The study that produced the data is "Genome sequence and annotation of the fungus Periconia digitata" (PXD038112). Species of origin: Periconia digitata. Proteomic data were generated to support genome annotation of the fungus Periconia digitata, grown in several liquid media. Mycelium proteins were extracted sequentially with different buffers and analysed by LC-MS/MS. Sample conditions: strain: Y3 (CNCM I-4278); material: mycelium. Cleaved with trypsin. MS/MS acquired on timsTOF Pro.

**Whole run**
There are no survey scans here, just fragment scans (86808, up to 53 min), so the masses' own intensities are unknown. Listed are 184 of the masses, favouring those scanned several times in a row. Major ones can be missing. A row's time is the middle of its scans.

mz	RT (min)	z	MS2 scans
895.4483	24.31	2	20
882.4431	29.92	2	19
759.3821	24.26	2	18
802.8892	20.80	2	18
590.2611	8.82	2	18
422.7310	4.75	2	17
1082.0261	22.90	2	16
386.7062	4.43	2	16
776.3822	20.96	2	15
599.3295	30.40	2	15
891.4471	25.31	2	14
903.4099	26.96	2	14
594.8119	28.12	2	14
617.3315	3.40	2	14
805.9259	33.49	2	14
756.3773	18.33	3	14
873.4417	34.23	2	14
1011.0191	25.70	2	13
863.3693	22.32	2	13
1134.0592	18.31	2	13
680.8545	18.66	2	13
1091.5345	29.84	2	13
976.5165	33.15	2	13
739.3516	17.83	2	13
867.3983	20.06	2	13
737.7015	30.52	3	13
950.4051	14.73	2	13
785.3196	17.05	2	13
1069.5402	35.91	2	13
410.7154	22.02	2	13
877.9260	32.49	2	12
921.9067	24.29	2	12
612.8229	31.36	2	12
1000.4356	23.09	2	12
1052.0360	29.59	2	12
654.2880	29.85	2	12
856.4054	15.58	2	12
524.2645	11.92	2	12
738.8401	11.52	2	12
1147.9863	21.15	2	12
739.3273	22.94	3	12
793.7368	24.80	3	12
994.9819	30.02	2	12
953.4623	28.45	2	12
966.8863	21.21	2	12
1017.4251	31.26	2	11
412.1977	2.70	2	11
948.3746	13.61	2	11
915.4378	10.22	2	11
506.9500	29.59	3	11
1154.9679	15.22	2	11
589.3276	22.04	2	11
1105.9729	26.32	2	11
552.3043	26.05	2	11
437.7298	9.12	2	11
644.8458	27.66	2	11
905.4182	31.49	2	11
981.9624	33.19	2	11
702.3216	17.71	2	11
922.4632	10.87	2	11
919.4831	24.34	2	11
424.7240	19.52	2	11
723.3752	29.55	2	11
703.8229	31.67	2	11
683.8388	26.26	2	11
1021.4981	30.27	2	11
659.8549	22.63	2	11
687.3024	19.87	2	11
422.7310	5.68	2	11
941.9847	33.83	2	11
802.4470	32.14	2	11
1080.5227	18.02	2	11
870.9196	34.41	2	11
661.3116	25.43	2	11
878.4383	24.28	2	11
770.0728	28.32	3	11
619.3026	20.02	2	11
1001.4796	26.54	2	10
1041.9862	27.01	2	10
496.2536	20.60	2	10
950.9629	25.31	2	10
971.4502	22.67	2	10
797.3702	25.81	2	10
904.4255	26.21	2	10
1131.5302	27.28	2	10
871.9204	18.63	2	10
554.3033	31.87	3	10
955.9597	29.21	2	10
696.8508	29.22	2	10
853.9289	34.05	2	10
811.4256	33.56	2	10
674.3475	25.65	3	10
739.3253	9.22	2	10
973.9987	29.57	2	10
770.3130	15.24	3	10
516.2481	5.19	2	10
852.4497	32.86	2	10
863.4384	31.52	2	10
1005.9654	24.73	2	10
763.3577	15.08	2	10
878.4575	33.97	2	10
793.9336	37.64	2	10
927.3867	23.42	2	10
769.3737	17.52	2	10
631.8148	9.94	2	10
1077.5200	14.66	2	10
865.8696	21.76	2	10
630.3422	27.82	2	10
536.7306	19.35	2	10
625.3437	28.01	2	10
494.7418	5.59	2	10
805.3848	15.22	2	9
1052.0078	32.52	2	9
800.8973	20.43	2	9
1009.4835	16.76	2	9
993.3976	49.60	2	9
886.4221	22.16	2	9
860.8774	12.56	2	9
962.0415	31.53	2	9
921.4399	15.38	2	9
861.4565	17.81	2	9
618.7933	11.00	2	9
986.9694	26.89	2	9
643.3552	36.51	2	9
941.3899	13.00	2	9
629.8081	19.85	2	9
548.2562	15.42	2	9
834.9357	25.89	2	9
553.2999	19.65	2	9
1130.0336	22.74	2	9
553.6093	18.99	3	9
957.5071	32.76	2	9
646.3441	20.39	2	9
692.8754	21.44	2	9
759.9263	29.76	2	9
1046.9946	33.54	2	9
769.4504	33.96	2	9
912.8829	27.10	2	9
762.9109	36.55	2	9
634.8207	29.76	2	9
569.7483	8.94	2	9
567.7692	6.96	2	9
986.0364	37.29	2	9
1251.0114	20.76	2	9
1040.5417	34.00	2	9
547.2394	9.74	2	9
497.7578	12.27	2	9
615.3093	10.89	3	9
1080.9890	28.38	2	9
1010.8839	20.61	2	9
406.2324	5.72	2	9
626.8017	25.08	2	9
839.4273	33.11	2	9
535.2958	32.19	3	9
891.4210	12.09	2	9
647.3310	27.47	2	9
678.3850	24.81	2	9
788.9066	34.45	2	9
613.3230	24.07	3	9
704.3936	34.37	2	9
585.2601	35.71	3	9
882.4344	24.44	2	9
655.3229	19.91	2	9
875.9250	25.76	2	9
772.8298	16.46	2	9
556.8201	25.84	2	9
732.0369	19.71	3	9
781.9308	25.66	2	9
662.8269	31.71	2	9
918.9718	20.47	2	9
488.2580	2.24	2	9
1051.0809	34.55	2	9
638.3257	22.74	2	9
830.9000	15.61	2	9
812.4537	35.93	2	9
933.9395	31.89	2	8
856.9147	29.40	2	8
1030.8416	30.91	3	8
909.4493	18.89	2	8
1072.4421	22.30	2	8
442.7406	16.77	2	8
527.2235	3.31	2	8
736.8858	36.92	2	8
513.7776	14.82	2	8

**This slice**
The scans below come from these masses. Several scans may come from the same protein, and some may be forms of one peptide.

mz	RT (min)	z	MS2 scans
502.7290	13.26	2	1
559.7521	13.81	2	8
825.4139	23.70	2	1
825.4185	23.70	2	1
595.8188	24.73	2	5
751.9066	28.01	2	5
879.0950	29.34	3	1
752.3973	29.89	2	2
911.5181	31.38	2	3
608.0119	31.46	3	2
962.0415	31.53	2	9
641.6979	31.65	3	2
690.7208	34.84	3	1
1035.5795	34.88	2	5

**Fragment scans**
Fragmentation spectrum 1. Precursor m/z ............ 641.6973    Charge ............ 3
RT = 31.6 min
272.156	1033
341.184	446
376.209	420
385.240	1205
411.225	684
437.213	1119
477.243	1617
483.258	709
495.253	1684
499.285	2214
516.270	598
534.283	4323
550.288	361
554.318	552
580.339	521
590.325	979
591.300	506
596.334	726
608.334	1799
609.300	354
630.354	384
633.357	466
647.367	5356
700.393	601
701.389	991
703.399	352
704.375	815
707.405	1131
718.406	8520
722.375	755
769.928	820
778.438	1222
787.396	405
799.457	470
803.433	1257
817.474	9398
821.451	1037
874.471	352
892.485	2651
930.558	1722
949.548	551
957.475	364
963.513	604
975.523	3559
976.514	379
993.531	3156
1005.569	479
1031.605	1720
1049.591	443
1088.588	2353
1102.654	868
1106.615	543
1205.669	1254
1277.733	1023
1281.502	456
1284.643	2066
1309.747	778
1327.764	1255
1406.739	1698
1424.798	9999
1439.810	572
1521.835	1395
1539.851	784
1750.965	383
Marked peaks: 534.28 (y5); 647.37 (y6 +I); 718.41 (y7 +A); 817.47 (y8 +V); 930.56 (y9 +I); 1031.61 (y10 +T); 1102.65 (y11 +A); 1327.76 (y13 +PQ); 1424.80 (y14 +P); 769.93 (y15(2+) +N); 272.16 (b3 +TAV); 385.24 (b4 +I); 499.29 (b5 +N); 596.33 (b6 +P); 821.45 (b8 +PQ); 892.49 (b9 +A); 993.53 (b10 +T); 1106.62 (b11 +I); 1205.67 (b12 +V); 516.27 (y5-H2O); 630.35 (y6-NH3); 700.39 (y7-H2O); 701.39 (y7-NH3); 799.46 (y8-H2O); 1309.75 (y13-H2O); 1521.84 (y15-NH3); 803.43 (b8-H2O); 874.47 (b9-H2O); 975.52 (b10-H2O); 976.51 (b10-NH3); 437.21 (internal NPPQ); 495.25 (internal PPQAT); 608.33 (internal PPQATI)
Leading candidate: TAVINPPQATIVAIGTTQK, very strong
From: Acetyltransferase component of pyruvate dehydrogenase complex (PDIGIT_LOCUS283, A0A9W4U2Q0)

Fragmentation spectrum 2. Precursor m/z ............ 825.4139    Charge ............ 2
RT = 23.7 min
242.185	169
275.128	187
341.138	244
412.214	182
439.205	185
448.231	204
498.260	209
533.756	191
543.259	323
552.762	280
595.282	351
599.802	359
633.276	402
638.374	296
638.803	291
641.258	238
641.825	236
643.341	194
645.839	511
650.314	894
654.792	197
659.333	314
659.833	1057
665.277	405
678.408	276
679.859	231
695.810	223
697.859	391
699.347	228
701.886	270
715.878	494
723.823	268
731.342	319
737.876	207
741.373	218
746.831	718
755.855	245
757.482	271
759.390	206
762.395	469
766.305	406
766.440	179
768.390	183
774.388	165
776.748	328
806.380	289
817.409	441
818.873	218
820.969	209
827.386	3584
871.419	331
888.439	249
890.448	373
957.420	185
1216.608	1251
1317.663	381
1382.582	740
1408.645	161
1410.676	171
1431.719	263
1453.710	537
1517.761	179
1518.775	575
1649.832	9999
Marked peaks: 762.40 (y8); 890.45 (y9 +Q); 1408.65 (y13); 242.19 (b2 +LK); 888.44 (b7); 1216.61 (b11); 1317.66 (b12 +T); 659.33 (b12(2+)); 715.88 (b13(2+) +I); 1517.76 (b14 +S); 759.39 (b14(2+)); 871.42 (b7-NH3); 543.26 (b10-H2O(2+)); 599.80 (b11-H2O(2+)); 1649.83 (prec)
Leading candidate: LKPEEYQGGTITISN, very strong
From: Acetyltransferase component of pyruvate dehydrogenase complex (PDIGIT_LOCUS283, A0A9W4U2Q0)

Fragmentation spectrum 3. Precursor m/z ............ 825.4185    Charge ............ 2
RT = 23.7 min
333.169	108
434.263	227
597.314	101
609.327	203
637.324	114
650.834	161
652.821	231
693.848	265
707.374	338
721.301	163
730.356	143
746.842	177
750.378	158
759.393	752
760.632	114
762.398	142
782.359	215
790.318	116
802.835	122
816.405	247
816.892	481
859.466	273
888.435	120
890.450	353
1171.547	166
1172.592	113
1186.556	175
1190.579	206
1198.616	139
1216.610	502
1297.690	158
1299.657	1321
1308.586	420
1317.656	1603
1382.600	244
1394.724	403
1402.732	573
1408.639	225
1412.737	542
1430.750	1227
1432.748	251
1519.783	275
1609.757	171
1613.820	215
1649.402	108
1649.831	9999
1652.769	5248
Same precursor as scan 2 and at about the same time. The peaks in common include scan 2's b7, b11, b12, b14(2+), y8, y9 and y13.
Marked peaks: 333.17 (y3 +ISN); 762.40 (y8); 890.45 (y9 +Q); 1408.64 (y13); 597.31 (b5); 888.44 (b7 +YQ); 1216.61 (b11); 1317.66 (b12 +T); 1430.75 (b13 +I); 759.39 (b14(2+) +S); 1198.62 (b11-H2O); 1299.66 (b12-H2O); 650.83 (b12-NH3(2+)); 1412.74 (b13-H2O); 707.37 (b13-NH3(2+)); 750.38 (b14-H2O(2+)); 816.41 (prec-H2O(2+)); 816.89 (prec-NH3(2+)); 1649.83 (prec)
Leading candidate: LKPEEYQGGTITISN, very strong
From: Acetyltransferase component of pyruvate dehydrogenase complex (PDIGIT_LOCUS283, A0A9W4U2Q0)

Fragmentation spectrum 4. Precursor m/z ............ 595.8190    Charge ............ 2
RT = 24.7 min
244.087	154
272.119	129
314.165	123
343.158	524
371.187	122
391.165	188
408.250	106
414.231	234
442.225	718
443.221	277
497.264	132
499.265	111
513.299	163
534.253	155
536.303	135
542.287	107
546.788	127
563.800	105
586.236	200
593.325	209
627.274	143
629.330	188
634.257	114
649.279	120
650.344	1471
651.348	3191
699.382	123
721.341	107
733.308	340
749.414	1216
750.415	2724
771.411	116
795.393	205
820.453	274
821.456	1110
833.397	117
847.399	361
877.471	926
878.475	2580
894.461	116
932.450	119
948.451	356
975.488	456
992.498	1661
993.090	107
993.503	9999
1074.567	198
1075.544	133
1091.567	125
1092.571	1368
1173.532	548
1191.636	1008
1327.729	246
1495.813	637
Marked peaks: 536.30 (y4); 593.33 (y5 +G); 650.34 (y6 +G); 749.41 (y7 +V); 820.45 (y8 +A); 877.47 (y9 +G); 992.50 (y10 +D); 1091.57 (y11 +V); 314.17 (b3 +VVD); 371.19 (b4 +G); 442.23 (b5 +A); 414.23 (a5); 343.16 (internal VDGA)
Leading candidate: VVDGAVGGEFIK, very strong
From: Acetyltransferase component of pyruvate dehydrogenase complex (PDIGIT_LOCUS283, A0A9W4U2Q0)

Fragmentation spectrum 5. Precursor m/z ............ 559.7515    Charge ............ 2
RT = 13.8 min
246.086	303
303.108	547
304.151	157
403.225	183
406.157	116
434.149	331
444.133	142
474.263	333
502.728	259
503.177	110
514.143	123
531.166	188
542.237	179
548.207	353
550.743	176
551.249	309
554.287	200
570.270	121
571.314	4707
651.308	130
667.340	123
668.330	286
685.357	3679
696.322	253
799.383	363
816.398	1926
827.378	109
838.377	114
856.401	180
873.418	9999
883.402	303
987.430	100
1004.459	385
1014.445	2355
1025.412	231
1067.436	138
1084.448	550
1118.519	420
Marked peaks: 403.23 (y3 +VER); 474.26 (y4 +A); 571.31 (y5 +P); 685.36 (y6 +N); 816.40 (y7 +M); 873.42 (y8 +G); 1004.46 (y9 +M); 502.73 (y9(2+)); 246.09 (b2 +NM); 303.11 (b3 +G); 434.15 (b4 +M); 554.29 (y5-NH3); 667.34 (y6-H2O); 668.33 (y6-NH3); 856.40 (y8-NH3); 987.43 (y9-NH3); 531.17 (b5-NH3); 406.16 (a4); 550.74 (prec-H2O(2+))
Leading candidate: NMGMNPAVER, very strong
From: Acetyltransferase component of pyruvate dehydrogenase complex (PDIGIT_LOCUS283, A0A9W4U2Q0)

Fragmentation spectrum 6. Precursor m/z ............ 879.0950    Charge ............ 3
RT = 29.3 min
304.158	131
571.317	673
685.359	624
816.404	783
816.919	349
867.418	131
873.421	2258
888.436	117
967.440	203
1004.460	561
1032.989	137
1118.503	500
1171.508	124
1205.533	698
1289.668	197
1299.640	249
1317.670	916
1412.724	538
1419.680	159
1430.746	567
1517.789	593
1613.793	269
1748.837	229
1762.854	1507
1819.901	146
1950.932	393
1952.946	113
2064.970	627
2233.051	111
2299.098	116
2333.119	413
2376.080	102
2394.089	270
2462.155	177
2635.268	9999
Against scan 3, the neutral mass is about 985.44 Da heavier. Recurring here: that scan's b7, b12 and b13. Moved by the same mass: scan 3's y13 to 2394.09 (y22 here).
Marked peaks: 304.16 (y2 +ER); 571.32 (y5 +PAV); 685.36 (y6 +N); 816.40 (y7 +M); 873.42 (y8 +G); 1004.46 (y9 +M); 1118.50 (y10 +N); 1205.53 (y11 +S); 1419.68 (y13 +TI); 2394.09 (y22); 888.44 (b7); 1317.67 (b12); 1430.75 (b13 +I); 1517.79 (b14 +S); 1762.85 (b16 +NM); 1819.90 (b17 +G); 1950.93 (b18 +M); 2064.97 (b19 +N); 1032.99 (b19(2+)); 2233.05 (b21 +PA); 2376.08 (y22-H2O); 1299.64 (b12-H2O); 1412.72 (b13-H2O); 1613.79 (b15-H2O); 967.44 (b18-NH3(2+)); 1289.67 (a12); 2635.27 (prec)
Leading candidate: LKPEEYQGGTITISNMGMNPAVER, very strong
From: Acetyltransferase component of pyruvate dehydrogenase complex (PDIGIT_LOCUS283, A0A9W4U2Q0)

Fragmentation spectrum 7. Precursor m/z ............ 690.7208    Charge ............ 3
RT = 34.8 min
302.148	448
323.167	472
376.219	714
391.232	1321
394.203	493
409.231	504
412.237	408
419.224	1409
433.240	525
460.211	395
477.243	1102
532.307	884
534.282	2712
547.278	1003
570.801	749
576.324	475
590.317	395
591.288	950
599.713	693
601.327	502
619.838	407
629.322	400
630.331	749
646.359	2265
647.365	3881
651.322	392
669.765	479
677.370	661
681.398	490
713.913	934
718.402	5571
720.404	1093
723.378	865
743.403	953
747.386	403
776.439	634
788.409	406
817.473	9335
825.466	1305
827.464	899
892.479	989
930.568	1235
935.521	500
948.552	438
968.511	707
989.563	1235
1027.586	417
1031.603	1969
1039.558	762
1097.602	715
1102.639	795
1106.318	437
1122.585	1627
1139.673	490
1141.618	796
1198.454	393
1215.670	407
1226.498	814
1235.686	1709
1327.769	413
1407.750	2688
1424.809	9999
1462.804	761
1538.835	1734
Relative to scan 1, this peptide measures about 147.07 Da heavier. Shared peaks include scan 1's y6, y7, y8, y9, y10, y11, y13 and y14. Moved by the same mass: scan 1's b3 to 419.22 (b4 here), b4 to 532.31 (b5 here), b5 to 646.36 (b6 here), b6 to 743.40 (b7 here), b8 to 968.51 (b9 here).
Marked peaks: 376.22 (y3 +TQK); 534.28 (y5 +GT); 647.37 (y6 +I); 718.40 (y7 +A); 817.47 (y8 +V); 930.57 (y9 +I); 1031.60 (y10 +T); 1102.64 (y11 +A); 1327.77 (y13 +PQ); 1424.81 (y14 +P); 1538.84 (y15 +N); 419.22 (b4); 532.31 (b5 +I); 646.36 (b6 +N); 743.40 (b7 +P); 968.51 (b9 +PQ); 1039.56 (b10 +A); 630.33 (y6-NH3); 1407.75 (y14-NH3); 302.15 (b3-H2O); 629.32 (b6-NH3); 1122.59 (b11-H2O); 1235.69 (b12-H2O); 391.23 (a4); 323.17 (internal PPQ); 394.20 (internal PPQA)
Leading candidate: FTAVINPPQATIVAIGTTQK, very strong
From: Acetyltransferase component of pyruvate dehydrogenase complex (PDIGIT_LOCUS283, A0A9W4U2Q0)

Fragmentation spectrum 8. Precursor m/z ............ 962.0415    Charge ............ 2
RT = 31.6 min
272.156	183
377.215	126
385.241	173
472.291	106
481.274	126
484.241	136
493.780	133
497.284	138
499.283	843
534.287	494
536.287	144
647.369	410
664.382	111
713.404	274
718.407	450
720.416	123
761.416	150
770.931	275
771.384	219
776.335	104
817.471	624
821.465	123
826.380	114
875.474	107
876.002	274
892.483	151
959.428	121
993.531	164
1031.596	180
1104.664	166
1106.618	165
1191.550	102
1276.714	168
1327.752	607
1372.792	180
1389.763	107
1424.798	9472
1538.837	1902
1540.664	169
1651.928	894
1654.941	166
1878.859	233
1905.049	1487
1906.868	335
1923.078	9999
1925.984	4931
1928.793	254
The same neutral mass as scan 1, in a different charge state and at about the same time. Recurring here: that scan's b11, y5, y6, y7, y8, y10, y13 and y14.
Marked peaks: 534.29 (y5); 647.37 (y6 +I); 718.41 (y7 +A); 817.47 (y8 +V); 1031.60 (y10 +TI); 1327.75 (y13 +PQA); 664.38 (y13(2+)); 1424.80 (y14 +P); 1538.84 (y15 +N); 1651.93 (y16 +I); 876.00 (y17(2+) +V); 272.16 (b3 +TAV); 385.24 (b4 +I); 499.28 (b5 +N); 892.48 (b9); 993.53 (b10 +T); 1106.62 (b11 +I); 1276.71 (b13 +VA); 761.42 (y15-NH3(2+)); 481.27 (b5-H2O); 875.47 (b9-NH3); 1372.79 (b14-NH3); 1923.08 (prec)
Leading candidate: TAVINPPQATIVAIGTTQK, very strong
From: Acetyltransferase component of pyruvate dehydrogenase complex (PDIGIT_LOCUS283, A0A9W4U2Q0)

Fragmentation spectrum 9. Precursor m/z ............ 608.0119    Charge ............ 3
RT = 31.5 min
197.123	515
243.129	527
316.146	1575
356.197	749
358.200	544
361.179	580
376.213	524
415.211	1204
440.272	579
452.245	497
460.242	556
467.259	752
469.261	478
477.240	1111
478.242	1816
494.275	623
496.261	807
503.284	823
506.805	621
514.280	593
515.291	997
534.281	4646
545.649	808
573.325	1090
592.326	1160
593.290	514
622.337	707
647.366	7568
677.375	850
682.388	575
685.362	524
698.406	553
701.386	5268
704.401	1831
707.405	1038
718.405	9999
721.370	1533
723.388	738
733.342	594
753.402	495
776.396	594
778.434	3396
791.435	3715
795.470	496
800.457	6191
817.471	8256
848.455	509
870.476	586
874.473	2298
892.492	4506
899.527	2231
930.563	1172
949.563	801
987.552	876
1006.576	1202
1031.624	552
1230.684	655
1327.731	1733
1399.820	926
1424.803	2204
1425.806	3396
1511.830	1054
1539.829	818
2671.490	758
Compared with scan 8, this peptide measures about 101.05 Da lighter. The peaks in common include scan 8's y5, y6, y7, y8, y13 and y14. Shifted by that mass: that scan's b9 to 791.44 (b8 here), b10 to 892.49 (b9 here).
Marked peaks: 376.21 (y3 +TQK); 534.28 (y5 +GT); 647.37 (y6 +I); 718.41 (y7 +A); 817.47 (y8 +V); 930.56 (y9 +I); 1031.62 (y10 +T); 1230.68 (y12 +QA); 1327.73 (y13 +P); 1424.80 (y14 +P); 791.44 (b8); 892.49 (b9 +T); 358.20 (y3-H2O); 460.24 (y4-NH3); 701.39 (y7-NH3); 800.46 (y8-NH3); 704.40 (y14-NH3(2+)); 874.47 (b9-H2O); 987.55 (b10-H2O); 1425.81 (y14 M+1)
Leading candidate: AVINPPQATIVAIGTTQK, very strong
From: Acetyltransferase component of pyruvate dehydrogenase complex (PDIGIT_LOCUS283, A0A9W4U2Q0)

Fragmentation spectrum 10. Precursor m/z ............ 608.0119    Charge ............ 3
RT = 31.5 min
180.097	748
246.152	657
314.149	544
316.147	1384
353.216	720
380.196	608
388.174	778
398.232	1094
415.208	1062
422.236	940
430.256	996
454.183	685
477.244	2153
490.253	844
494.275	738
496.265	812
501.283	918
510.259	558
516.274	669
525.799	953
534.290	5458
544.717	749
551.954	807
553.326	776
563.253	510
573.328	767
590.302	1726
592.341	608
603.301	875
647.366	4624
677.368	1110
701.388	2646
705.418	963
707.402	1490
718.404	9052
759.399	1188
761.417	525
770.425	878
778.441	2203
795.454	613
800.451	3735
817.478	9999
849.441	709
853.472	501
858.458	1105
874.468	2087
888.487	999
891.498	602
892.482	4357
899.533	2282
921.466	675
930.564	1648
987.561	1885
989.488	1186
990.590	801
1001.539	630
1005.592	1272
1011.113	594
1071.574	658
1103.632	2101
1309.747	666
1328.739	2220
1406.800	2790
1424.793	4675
Same precursor as scan 9 and at about the same time. Recurring here: scan 9's b9, y5, y6, y7, y8, y9 and y14.
Marked peaks: 534.29 (y5); 647.37 (y6 +I); 718.40 (y7 +A); 817.48 (y8 +V); 930.56 (y9 +I); 1424.79 (y14); 398.23 (b4); 592.34 (b6 +PP); 892.48 (b9 +QAT); 1005.59 (b10 +I); 180.10 (y3-NH3(2+)); 516.27 (y5-H2O); 701.39 (y7-NH3); 800.45 (y8-NH3); 1309.75 (y13-H2O); 1406.80 (y14-H2O); 761.42 (y15-NH3(2+)); 874.47 (b9-H2O); 987.56 (b10-H2O); 1328.74 (b14-NH3); 422.24 (internal INPP)
Leading candidate: AVINPPQATIVAIGTTQK, strong
From: Acetyltransferase component of pyruvate dehydrogenase complex (PDIGIT_LOCUS283, A0A9W4U2Q0)

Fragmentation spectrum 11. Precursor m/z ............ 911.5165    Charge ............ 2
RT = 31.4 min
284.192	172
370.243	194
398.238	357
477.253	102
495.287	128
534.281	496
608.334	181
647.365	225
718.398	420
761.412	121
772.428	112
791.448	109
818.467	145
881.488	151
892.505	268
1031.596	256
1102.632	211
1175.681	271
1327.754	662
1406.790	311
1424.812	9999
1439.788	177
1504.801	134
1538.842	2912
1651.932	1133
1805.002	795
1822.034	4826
The same neutral mass as scan 9, in a different charge state and at about the same time. The peaks in common include that scan's b8, b9, y5, y6, y7, y13 and y14.
Marked peaks: 534.28 (y5); 647.37 (y6 +I); 718.40 (y7 +A); 1031.60 (y10 +TIV); 1102.63 (y11 +A); 1327.75 (y13 +PQ); 1424.81 (y14 +P); 1538.84 (y15 +N); 1651.93 (y16 +I); 284.19 (b3 +AVI); 398.24 (b4 +N); 495.29 (b5 +P); 791.45 (b8 +PQA); 892.51 (b9 +T); 1175.68 (b12 +IVA); 1406.79 (y14-H2O); 761.41 (y15-NH3(2+)); 370.24 (a4); 1822.03 (prec); 608.33 (internal PPQATI)
Leading candidate: AVINPPQATIVAIGTTQK, very strong
From: Acetyltransferase component of pyruvate dehydrogenase complex (PDIGIT_LOCUS283, A0A9W4U2Q0)

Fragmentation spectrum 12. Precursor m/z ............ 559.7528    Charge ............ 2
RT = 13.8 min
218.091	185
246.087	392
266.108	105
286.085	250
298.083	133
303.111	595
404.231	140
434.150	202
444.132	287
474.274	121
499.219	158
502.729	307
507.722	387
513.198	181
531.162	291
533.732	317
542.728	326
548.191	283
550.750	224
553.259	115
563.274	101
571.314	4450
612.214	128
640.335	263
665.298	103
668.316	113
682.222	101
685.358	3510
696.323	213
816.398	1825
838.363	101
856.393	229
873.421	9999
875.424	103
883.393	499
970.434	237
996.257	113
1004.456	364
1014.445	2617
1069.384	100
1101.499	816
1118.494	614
Same precursor as scan 5 and at about the same time. Shared peaks include scan 5's b3, b4, y5, y6, y7, y8, y9 and y9(2+).
Marked peaks: 571.31 (y5); 685.36 (y6 +N); 816.40 (y7 +M); 873.42 (y8 +G); 1004.46 (y9 +M); 502.73 (y9(2+)); 246.09 (b2 +NM); 303.11 (b3 +G); 434.15 (b4 +M); 548.19 (b5 +N); 856.39 (y8-NH3); 286.09 (b3-NH3); 531.16 (b5-NH3); 218.09 (a2); 550.75 (prec-H2O(2+)); 1118.49 (prec)
Leading candidate: NMGMNPAVER, very strong
From: Acetyltransferase component of pyruvate dehydrogenase complex (PDIGIT_LOCUS283, A0A9W4U2Q0)

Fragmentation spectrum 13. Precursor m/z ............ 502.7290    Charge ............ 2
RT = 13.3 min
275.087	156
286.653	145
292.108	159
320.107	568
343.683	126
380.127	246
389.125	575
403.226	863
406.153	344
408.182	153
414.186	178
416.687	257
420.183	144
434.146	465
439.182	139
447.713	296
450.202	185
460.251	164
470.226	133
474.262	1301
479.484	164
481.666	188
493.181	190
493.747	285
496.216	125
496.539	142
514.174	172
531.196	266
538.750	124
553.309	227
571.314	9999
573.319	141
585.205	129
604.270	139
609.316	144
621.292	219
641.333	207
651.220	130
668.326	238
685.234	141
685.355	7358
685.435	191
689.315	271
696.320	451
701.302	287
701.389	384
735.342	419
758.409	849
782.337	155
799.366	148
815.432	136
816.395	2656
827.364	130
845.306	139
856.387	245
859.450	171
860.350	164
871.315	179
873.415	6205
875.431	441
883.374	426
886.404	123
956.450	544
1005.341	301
Compared with scan 5, this peptide measures about 114.04 Da lighter. The peaks in common include that scan's y3, y4, y5, y6, y7 and y8. Moved by the same mass: scan 5's b4 to 320.11 (b3 here).
Marked peaks: 403.23 (y3 +VER); 474.26 (y4 +A); 571.31 (y5 +P); 685.36 (y6 +N); 816.40 (y7 +M); 873.42 (y8 +G); 320.11 (b3 +MGM); 434.15 (b4 +N); 531.20 (b5 +P); 701.30 (b7 +AV); 553.31 (y5-H2O); 668.33 (y6-NH3); 799.37 (y7-NH3); 856.39 (y8-NH3); 514.17 (b5-NH3); 585.21 (b6-NH3); 292.11 (a3); 406.15 (a4)
Leading candidate: MGMNPAVER, very strong
From: Acetyltransferase component of pyruvate dehydrogenase complex (PDIGIT_LOCUS283, A0A9W4U2Q0)

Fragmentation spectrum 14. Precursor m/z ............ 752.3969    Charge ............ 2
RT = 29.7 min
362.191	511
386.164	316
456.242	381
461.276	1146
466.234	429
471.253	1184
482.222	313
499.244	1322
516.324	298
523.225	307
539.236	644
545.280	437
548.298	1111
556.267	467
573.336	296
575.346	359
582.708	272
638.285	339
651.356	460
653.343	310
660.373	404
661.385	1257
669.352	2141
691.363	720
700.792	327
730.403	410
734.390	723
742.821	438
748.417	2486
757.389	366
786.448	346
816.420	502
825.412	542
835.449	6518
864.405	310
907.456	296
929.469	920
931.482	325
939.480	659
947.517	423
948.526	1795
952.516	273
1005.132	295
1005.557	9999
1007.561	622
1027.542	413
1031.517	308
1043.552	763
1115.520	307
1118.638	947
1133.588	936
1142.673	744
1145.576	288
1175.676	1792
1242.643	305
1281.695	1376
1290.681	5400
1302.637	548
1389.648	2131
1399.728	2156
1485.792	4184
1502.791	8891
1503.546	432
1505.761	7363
Marked peaks: 461.28 (y4); 548.30 (y5 +S); 661.39 (y6 +I); 748.42 (y7 +S); 835.45 (y8 +S); 948.53 (y9 +L); 1005.56 (y10 +G); 1118.64 (y11 +L); 1175.68 (y12 +G); 1290.68 (y13 +N(deam)); 386.16 (b4); 499.24 (b5 +L); 556.27 (b6 +G); 669.35 (b7 +L); 1043.55 (b11); 730.40 (y7-H2O); 482.22 (b5-NH3); 539.24 (b6-NH3); 651.36 (b7-H2O); 825.41 (b9-H2O); 939.48 (b10-NH3); 471.25 (a5)
Leading candidate: NVN(deam)GLGLSSISSQVK, very strong
From: Acetyltransferase component of pyruvate dehydrogenase complex (PDIGIT_LOCUS283, A0A9W4U2Q0)

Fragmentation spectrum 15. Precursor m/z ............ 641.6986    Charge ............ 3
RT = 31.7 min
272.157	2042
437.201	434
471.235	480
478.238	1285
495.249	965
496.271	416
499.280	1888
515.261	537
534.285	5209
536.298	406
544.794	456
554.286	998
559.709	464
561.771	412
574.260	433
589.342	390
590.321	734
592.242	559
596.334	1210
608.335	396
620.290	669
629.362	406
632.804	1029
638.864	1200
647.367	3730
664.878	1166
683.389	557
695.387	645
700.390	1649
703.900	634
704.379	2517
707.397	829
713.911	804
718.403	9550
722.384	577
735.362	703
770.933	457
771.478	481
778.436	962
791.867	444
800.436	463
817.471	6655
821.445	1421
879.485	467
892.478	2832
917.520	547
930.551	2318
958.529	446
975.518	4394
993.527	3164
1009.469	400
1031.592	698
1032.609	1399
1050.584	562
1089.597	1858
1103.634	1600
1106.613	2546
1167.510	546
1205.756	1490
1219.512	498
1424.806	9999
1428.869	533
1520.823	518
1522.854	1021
The same precursor as scan 1 and at about the same time. Recurring here: scan 1's b11, y5, y6, y7, y8, y9, y10 and y14.
Marked peaks: 534.29 (y5); 647.37 (y6 +I); 718.40 (y7 +A); 817.47 (y8 +V); 930.55 (y9 +I); 1031.59 (y10 +T); 1424.81 (y14); 272.16 (b3 +TAV); 499.28 (b5 +IN); 596.33 (b6 +P); 821.45 (b8 +PQ); 892.48 (b9 +A); 993.53 (b10 +T); 1106.61 (b11 +I); 629.36 (y6-H2O); 700.39 (y7-H2O); 800.44 (y8-NH3); 703.90 (y14-H2O(2+)); 704.38 (y14-NH3(2+)); 1520.82 (y15-H2O); 975.52 (b10-H2O); 1089.60 (b11-NH3); 495.25 (internal PPQAT); 608.34 (internal PPQATI)
Leading candidate: TAVINPPQATIVAIGTTQK, very strong
From: Acetyltransferase component of pyruvate dehydrogenase complex (PDIGIT_LOCUS283, A0A9W4U2Q0)

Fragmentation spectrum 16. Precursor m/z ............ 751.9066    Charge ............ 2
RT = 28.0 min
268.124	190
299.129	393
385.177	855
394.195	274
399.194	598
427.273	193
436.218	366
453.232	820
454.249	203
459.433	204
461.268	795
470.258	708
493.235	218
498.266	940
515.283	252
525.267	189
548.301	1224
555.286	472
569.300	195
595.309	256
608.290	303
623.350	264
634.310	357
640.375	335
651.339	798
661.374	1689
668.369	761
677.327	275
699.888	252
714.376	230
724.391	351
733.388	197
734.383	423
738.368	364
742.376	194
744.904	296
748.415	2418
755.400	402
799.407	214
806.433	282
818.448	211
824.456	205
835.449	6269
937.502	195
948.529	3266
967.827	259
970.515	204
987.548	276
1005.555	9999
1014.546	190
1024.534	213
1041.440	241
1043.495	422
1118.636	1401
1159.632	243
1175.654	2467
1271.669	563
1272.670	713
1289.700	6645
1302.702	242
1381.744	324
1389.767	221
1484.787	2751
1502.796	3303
Compared with scan 14, this peptide measures about 0.98 Da lighter. Recurring here: scan 14's y4, y5, y7, y8, y9, y10, y11 and y12. Moved by the same mass: that scan's b4 to 385.18, b5 to 498.27, b6 to 555.29, b7 to 668.37, y13 to 1289.70.
Marked peaks: 461.27 (y4); 548.30 (y5 +S); 748.42 (y7 +SI); 835.45 (y8 +S); 948.53 (y9 +L); 1005.56 (y10 +G); 1118.64 (y11 +L); 1175.65 (y12 +G); 1289.70 (y13 +N); 385.18 (b4); 498.27 (b5 +L); 555.29 (b6 +G); 668.37 (b7 +L); 755.40 (b8 +S); 987.55 (y10-H2O); 1272.67 (y13-NH3); 651.34 (b7-NH3); 738.37 (b8-NH3); 937.50 (b10-H2O); 1024.53 (b11-H2O); 640.38 (a7)
Leading candidate: NVNGLGLSSISSQVK, very strong
From: Acetyltransferase component of pyruvate dehydrogenase complex (PDIGIT_LOCUS283, A0A9W4U2Q0)

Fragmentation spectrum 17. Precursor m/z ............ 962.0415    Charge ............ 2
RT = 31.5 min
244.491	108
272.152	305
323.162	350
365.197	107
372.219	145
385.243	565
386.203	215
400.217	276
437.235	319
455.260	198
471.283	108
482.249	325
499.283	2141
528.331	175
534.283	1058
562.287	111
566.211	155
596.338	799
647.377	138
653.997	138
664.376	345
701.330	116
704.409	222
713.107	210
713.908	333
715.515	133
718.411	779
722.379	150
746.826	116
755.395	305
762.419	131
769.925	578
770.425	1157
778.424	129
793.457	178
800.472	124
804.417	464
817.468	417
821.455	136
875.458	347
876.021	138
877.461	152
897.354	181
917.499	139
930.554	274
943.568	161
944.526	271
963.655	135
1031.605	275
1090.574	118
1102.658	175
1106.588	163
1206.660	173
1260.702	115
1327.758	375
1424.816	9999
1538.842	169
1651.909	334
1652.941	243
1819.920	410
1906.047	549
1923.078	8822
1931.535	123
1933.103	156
Same precursor as scan 8 and at about the same time. Shared peaks include that scan's y8, y10, y13, y13(2+), y14, y15, y16 and y17(2+).
Marked peaks: 534.28 (y5); 647.38 (y6 +I); 718.41 (y7 +A); 817.47 (y8 +V); 930.55 (y9 +I); 1031.61 (y10 +T); 1102.66 (y11 +A); 1327.76 (y13 +PQ); 664.38 (y13(2+)); 1424.82 (y14 +P); 1538.84 (y15 +N); 769.93 (y15(2+)); 1651.91 (y16 +I); 876.02 (y17(2+) +V); 385.24 (b4); 499.28 (b5 +N); 596.34 (b6 +P); 821.46 (b8 +PQ); 704.41 (y14-NH3(2+)); 804.42 (b8-NH3); 875.46 (b9-NH3); 793.46 (a8); 1923.08 (prec)
Leading candidate: TAVINPPQATIVAIGTTQK, very strong
From: Acetyltransferase component of pyruvate dehydrogenase complex (PDIGIT_LOCUS283, A0A9W4U2Q0)

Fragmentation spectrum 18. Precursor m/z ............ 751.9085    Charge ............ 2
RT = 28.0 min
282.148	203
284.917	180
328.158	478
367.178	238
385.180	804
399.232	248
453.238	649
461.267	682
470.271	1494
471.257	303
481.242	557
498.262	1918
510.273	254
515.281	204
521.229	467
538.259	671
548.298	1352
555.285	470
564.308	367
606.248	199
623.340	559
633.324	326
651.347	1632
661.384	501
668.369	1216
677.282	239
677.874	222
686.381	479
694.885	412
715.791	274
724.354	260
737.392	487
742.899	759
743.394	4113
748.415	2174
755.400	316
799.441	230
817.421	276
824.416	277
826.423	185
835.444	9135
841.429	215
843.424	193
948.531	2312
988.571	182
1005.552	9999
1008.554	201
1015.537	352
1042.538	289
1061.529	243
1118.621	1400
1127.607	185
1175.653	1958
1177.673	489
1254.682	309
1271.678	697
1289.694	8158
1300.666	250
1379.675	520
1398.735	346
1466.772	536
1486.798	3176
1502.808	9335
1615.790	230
The same precursor as scan 16 and at about the same time. The peaks in common include that scan's y5, y7, y8, y9, y10, y11, y12 and y13.
Marked peaks: 461.27 (y4); 548.30 (y5 +S); 661.38 (y6 +I); 748.42 (y7 +S); 835.44 (y8 +S); 948.53 (y9 +L); 1005.55 (y10 +G); 1118.62 (y11 +L); 1175.65 (y12 +G); 1289.69 (y13 +N); 694.89 (y14(2+) +V); 328.16 (b3 +NVN); 385.18 (b4 +G); 498.26 (b5 +L); 555.29 (b6 +G); 668.37 (b7 +L); 755.40 (b8 +S); 1042.54 (b11 +SIS); 1271.68 (y13-H2O); 686.38 (y14-NH3(2+)); 481.24 (b5-NH3); 538.26 (b6-NH3); 651.35 (b7-NH3); 737.39 (b8-H2O); 824.42 (b9-H2O); 470.27 (a5); 742.90 (prec-H2O(2+)); 743.39 (prec-NH3(2+)); 1502.81 (prec)
Leading candidate: NVNGLGLSSISSQVK, very strong
From: Acetyltransferase component of pyruvate dehydrogenase complex (PDIGIT_LOCUS283, A0A9W4U2Q0)

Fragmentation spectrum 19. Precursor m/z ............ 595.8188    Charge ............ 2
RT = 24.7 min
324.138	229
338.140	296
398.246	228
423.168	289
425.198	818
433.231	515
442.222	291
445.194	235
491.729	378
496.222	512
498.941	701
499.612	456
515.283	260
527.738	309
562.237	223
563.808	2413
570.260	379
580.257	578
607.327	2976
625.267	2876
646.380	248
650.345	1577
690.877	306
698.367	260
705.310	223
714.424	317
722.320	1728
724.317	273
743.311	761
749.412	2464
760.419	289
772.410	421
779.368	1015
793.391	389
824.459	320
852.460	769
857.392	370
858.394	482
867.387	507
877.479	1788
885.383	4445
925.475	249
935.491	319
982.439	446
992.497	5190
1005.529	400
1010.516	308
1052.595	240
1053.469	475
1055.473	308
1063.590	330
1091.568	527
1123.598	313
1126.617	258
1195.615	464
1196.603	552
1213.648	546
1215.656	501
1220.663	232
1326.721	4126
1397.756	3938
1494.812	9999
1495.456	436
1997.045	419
Same precursor as scan 4 and at about the same time. Shared peaks include that scan's b5, y6, y7, y9, y10 and y11.
Marked peaks: 650.35 (y6); 749.41 (y7 +V); 877.48 (y9 +GA); 992.50 (y10 +D); 1091.57 (y11 +V); 442.22 (b5)
Leading candidate: VVDGAVGGEFIK, strong
From: Acetyltransferase component of pyruvate dehydrogenase complex (PDIGIT_LOCUS283, A0A9W4U2Q0)
Looks chimeric with: TWHAEPYPAISPTRPELSAAGK, 4+, precursor 595.56. Ions: 625.27 (b5); 722.32 (b6); 772.41 (y8); 885.38 (b7); 982.44 (b8); 1053.47 (b9); 1126.62 (y11); 1213.65 (y12); 1326.72 (y13); 1397.76 (y14); 1494.81 (y15)

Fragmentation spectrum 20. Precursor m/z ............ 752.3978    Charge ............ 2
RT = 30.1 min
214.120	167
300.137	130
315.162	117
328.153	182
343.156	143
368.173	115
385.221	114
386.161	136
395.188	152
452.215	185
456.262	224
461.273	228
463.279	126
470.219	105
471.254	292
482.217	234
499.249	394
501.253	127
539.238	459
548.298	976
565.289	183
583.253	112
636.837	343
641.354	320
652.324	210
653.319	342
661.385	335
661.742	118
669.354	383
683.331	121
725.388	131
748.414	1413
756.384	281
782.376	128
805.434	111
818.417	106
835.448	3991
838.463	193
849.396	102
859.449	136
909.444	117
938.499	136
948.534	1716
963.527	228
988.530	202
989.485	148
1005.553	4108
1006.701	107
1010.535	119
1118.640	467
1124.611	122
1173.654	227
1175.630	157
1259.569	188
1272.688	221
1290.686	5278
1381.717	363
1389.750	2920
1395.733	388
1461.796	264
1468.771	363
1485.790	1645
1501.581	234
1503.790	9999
Same precursor as scan 14 and at about the same time. Recurring here: that scan's y5, y6, y7, y8, y9, y10, y11 and y13.
Marked peaks: 461.27 (y4); 548.30 (y5 +S); 661.39 (y6 +I); 748.41 (y7 +S); 835.45 (y8 +S); 948.53 (y9 +L); 1005.55 (y10 +G); 1118.64 (y11 +L); 1290.69 (y13 +N(deam)G); 1389.75 (y14 +V); 214.12 (b2 +NV); 386.16 (b4 +N(deam)G); 499.25 (b5 +L); 669.35 (b7 +GL); 756.38 (b8 +S); 818.42 (y8-NH3); 988.53 (y10-NH3); 1272.69 (y13-H2O); 636.84 (y13-H2O(2+)); 482.22 (b5-NH3); 539.24 (b6-NH3); 652.32 (b7-NH3); 938.50 (b10-H2O); 471.25 (a5); 1503.79 (prec)
Leading candidate: NVN(deam)GLGLSSISSQVK, strong
From: Acetyltransferase component of pyruvate dehydrogenase complex (PDIGIT_LOCUS283, A0A9W4U2Q0)

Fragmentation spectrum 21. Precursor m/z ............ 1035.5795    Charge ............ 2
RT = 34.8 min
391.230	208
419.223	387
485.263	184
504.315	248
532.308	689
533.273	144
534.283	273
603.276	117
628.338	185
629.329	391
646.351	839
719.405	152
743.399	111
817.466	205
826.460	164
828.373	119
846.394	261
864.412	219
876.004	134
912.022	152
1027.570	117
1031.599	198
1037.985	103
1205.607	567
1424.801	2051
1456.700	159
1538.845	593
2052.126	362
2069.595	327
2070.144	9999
Same neutral mass as scan 7, in a different charge state and at about the same time. Recurring here: scan 7's b5, b6, b7, y5, y8, y10, y14 and y15.
Marked peaks: 534.28 (y5); 817.47 (y8 +VAI); 1031.60 (y10 +TI); 1424.80 (y14); 1538.85 (y15 +N); 826.46 (y16(2+) +I); 876.00 (y17(2+) +V); 419.22 (b4); 532.31 (b5 +I); 646.35 (b6 +N); 743.40 (b7 +P); 628.34 (b6-H2O); 629.33 (b6-NH3); 391.23 (a4); 504.32 (a5); 2070.14 (prec)
Leading candidate: FTAVINPPQATIVAIGTTQK, strong
From: Acetyltransferase component of pyruvate dehydrogenase complex (PDIGIT_LOCUS283, A0A9W4U2Q0)

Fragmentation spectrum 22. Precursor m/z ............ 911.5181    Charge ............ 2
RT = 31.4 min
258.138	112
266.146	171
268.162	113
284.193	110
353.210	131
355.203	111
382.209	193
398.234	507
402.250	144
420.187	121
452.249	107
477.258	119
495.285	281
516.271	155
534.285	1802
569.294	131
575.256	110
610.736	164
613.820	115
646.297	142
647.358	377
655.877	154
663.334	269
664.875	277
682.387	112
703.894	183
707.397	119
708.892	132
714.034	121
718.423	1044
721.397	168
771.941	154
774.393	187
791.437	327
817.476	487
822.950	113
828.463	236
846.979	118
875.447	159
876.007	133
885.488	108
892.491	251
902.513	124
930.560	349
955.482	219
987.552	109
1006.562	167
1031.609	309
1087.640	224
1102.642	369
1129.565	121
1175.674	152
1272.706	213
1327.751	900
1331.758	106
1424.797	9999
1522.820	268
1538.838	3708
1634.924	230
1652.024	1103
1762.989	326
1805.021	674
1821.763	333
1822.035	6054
The same precursor as scan 11 and at about the same time. Shared peaks include that scan's b12, y5, y6, y10, y11, y13, y14 and y15.
Marked peaks: 477.26 (y4); 534.29 (y5 +G); 647.36 (y6 +I); 718.42 (y7 +A); 817.48 (y8 +V); 930.56 (y9 +I); 1031.61 (y10 +T); 1102.64 (y11 +A); 1327.75 (y13 +PQ); 1424.80 (y14 +P); 1538.84 (y15 +N); 876.01 (y17(2+) +VI); 284.19 (b3 +AVI); 398.23 (b4 +N); 495.29 (b5 +P); 791.44 (b8 +PQA); 892.49 (b9 +T); 1175.67 (b12 +IVA); 516.27 (y5-H2O); 655.88 (y13-NH3(2+)); 703.89 (y14-H2O(2+)); 1634.92 (y16-NH3); 875.45 (b9-NH3); 987.55 (b10-H2O); 902.51 (prec-H2O(2+)); 1822.04 (prec)
Leading candidate: AVINPPQATIVAIGTTQK, very strong
From: Acetyltransferase component of pyruvate dehydrogenase complex (PDIGIT_LOCUS283, A0A9W4U2Q0)

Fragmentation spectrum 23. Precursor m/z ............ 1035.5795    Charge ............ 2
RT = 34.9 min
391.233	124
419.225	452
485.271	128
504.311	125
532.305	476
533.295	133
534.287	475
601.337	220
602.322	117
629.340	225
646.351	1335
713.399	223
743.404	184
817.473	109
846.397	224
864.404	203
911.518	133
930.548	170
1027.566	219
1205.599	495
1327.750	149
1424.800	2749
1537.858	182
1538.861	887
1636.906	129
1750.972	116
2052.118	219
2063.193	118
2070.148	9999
Same precursor as scan 21 and at about the same time. The peaks in common include scan 21's b4, b5, b6, b7, y5, y8 and y14.
Marked peaks: 534.29 (y5); 817.47 (y8 +VAI); 930.55 (y9 +I); 1327.75 (y13); 1424.80 (y14 +P); 911.52 (y18(2+)); 419.23 (b4); 532.31 (b5 +I); 646.35 (b6 +N); 743.40 (b7 +P); 391.23 (a4); 504.31 (a5); 2070.15 (prec)
Leading candidate: FTAVINPPQATIVAIGTTQK, strong
From: Acetyltransferase component of pyruvate dehydrogenase complex (PDIGIT_LOCUS283, A0A9W4U2Q0)

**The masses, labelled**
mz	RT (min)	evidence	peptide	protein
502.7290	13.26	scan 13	MGMNPAVER	Acetyltransferase component of pyruvate dehydrogenase complex (A0A9W4U2Q0)
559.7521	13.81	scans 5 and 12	NMGMNPAVER	Acetyltransferase component of pyruvate dehydrogenase complex (A0A9W4U2Q0)
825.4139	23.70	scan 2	LKPEEYQGGTITISN	Acetyltransferase component of pyruvate dehydrogenase complex (A0A9W4U2Q0)
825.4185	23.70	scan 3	LKPEEYQGGTITISN	Acetyltransferase component of pyruvate dehydrogenase complex (A0A9W4U2Q0)
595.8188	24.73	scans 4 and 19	VVDGAVGGEFIK	Acetyltransferase component of pyruvate dehydrogenase complex (A0A9W4U2Q0)
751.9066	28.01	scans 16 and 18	NVNGLGLSSISSQVK	Acetyltransferase component of pyruvate dehydrogenase complex (A0A9W4U2Q0)
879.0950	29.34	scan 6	LKPEEYQGGTITISNMGMNPAVER	Acetyltransferase component of pyruvate dehydrogenase complex (A0A9W4U2Q0)
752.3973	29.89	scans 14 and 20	NVN(deam)GLGLSSISSQVK	Acetyltransferase component of pyruvate dehydrogenase complex (A0A9W4U2Q0)
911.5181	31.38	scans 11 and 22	AVINPPQATIVAIGTTQK	Acetyltransferase component of pyruvate dehydrogenase complex (A0A9W4U2Q0)
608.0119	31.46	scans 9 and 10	AVINPPQATIVAIGTTQK	Acetyltransferase component of pyruvate dehydrogenase complex (A0A9W4U2Q0)
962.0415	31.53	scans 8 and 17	TAVINPPQATIVAIGTTQK	Acetyltransferase component of pyruvate dehydrogenase complex (A0A9W4U2Q0)
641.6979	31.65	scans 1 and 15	TAVINPPQATIVAIGTTQK	Acetyltransferase component of pyruvate dehydrogenase complex (A0A9W4U2Q0)
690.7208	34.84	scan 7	FTAVINPPQATIVAIGTTQK	Acetyltransferase component of pyruvate dehydrogenase complex (A0A9W4U2Q0)
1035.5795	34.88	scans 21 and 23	FTAVINPPQATIVAIGTTQK	Acetyltransferase component of pyruvate dehydrogenase complex (A0A9W4U2Q0)

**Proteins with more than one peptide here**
- Scans 1, 2, 3, 4, 5, 6, 7, 8, 9, 10, 11, 12, 13, 14, 15, 16, 17, 18, 19, 20, 21, 22 and 23: 9 peptides of Acetyltransferase component of pyruvate dehydrogenase complex (PDIGIT_LOCUS283, A0A9W4U2Q0). These scans cover residues 366-380, 391-434 and 465-476 of its 490 residues.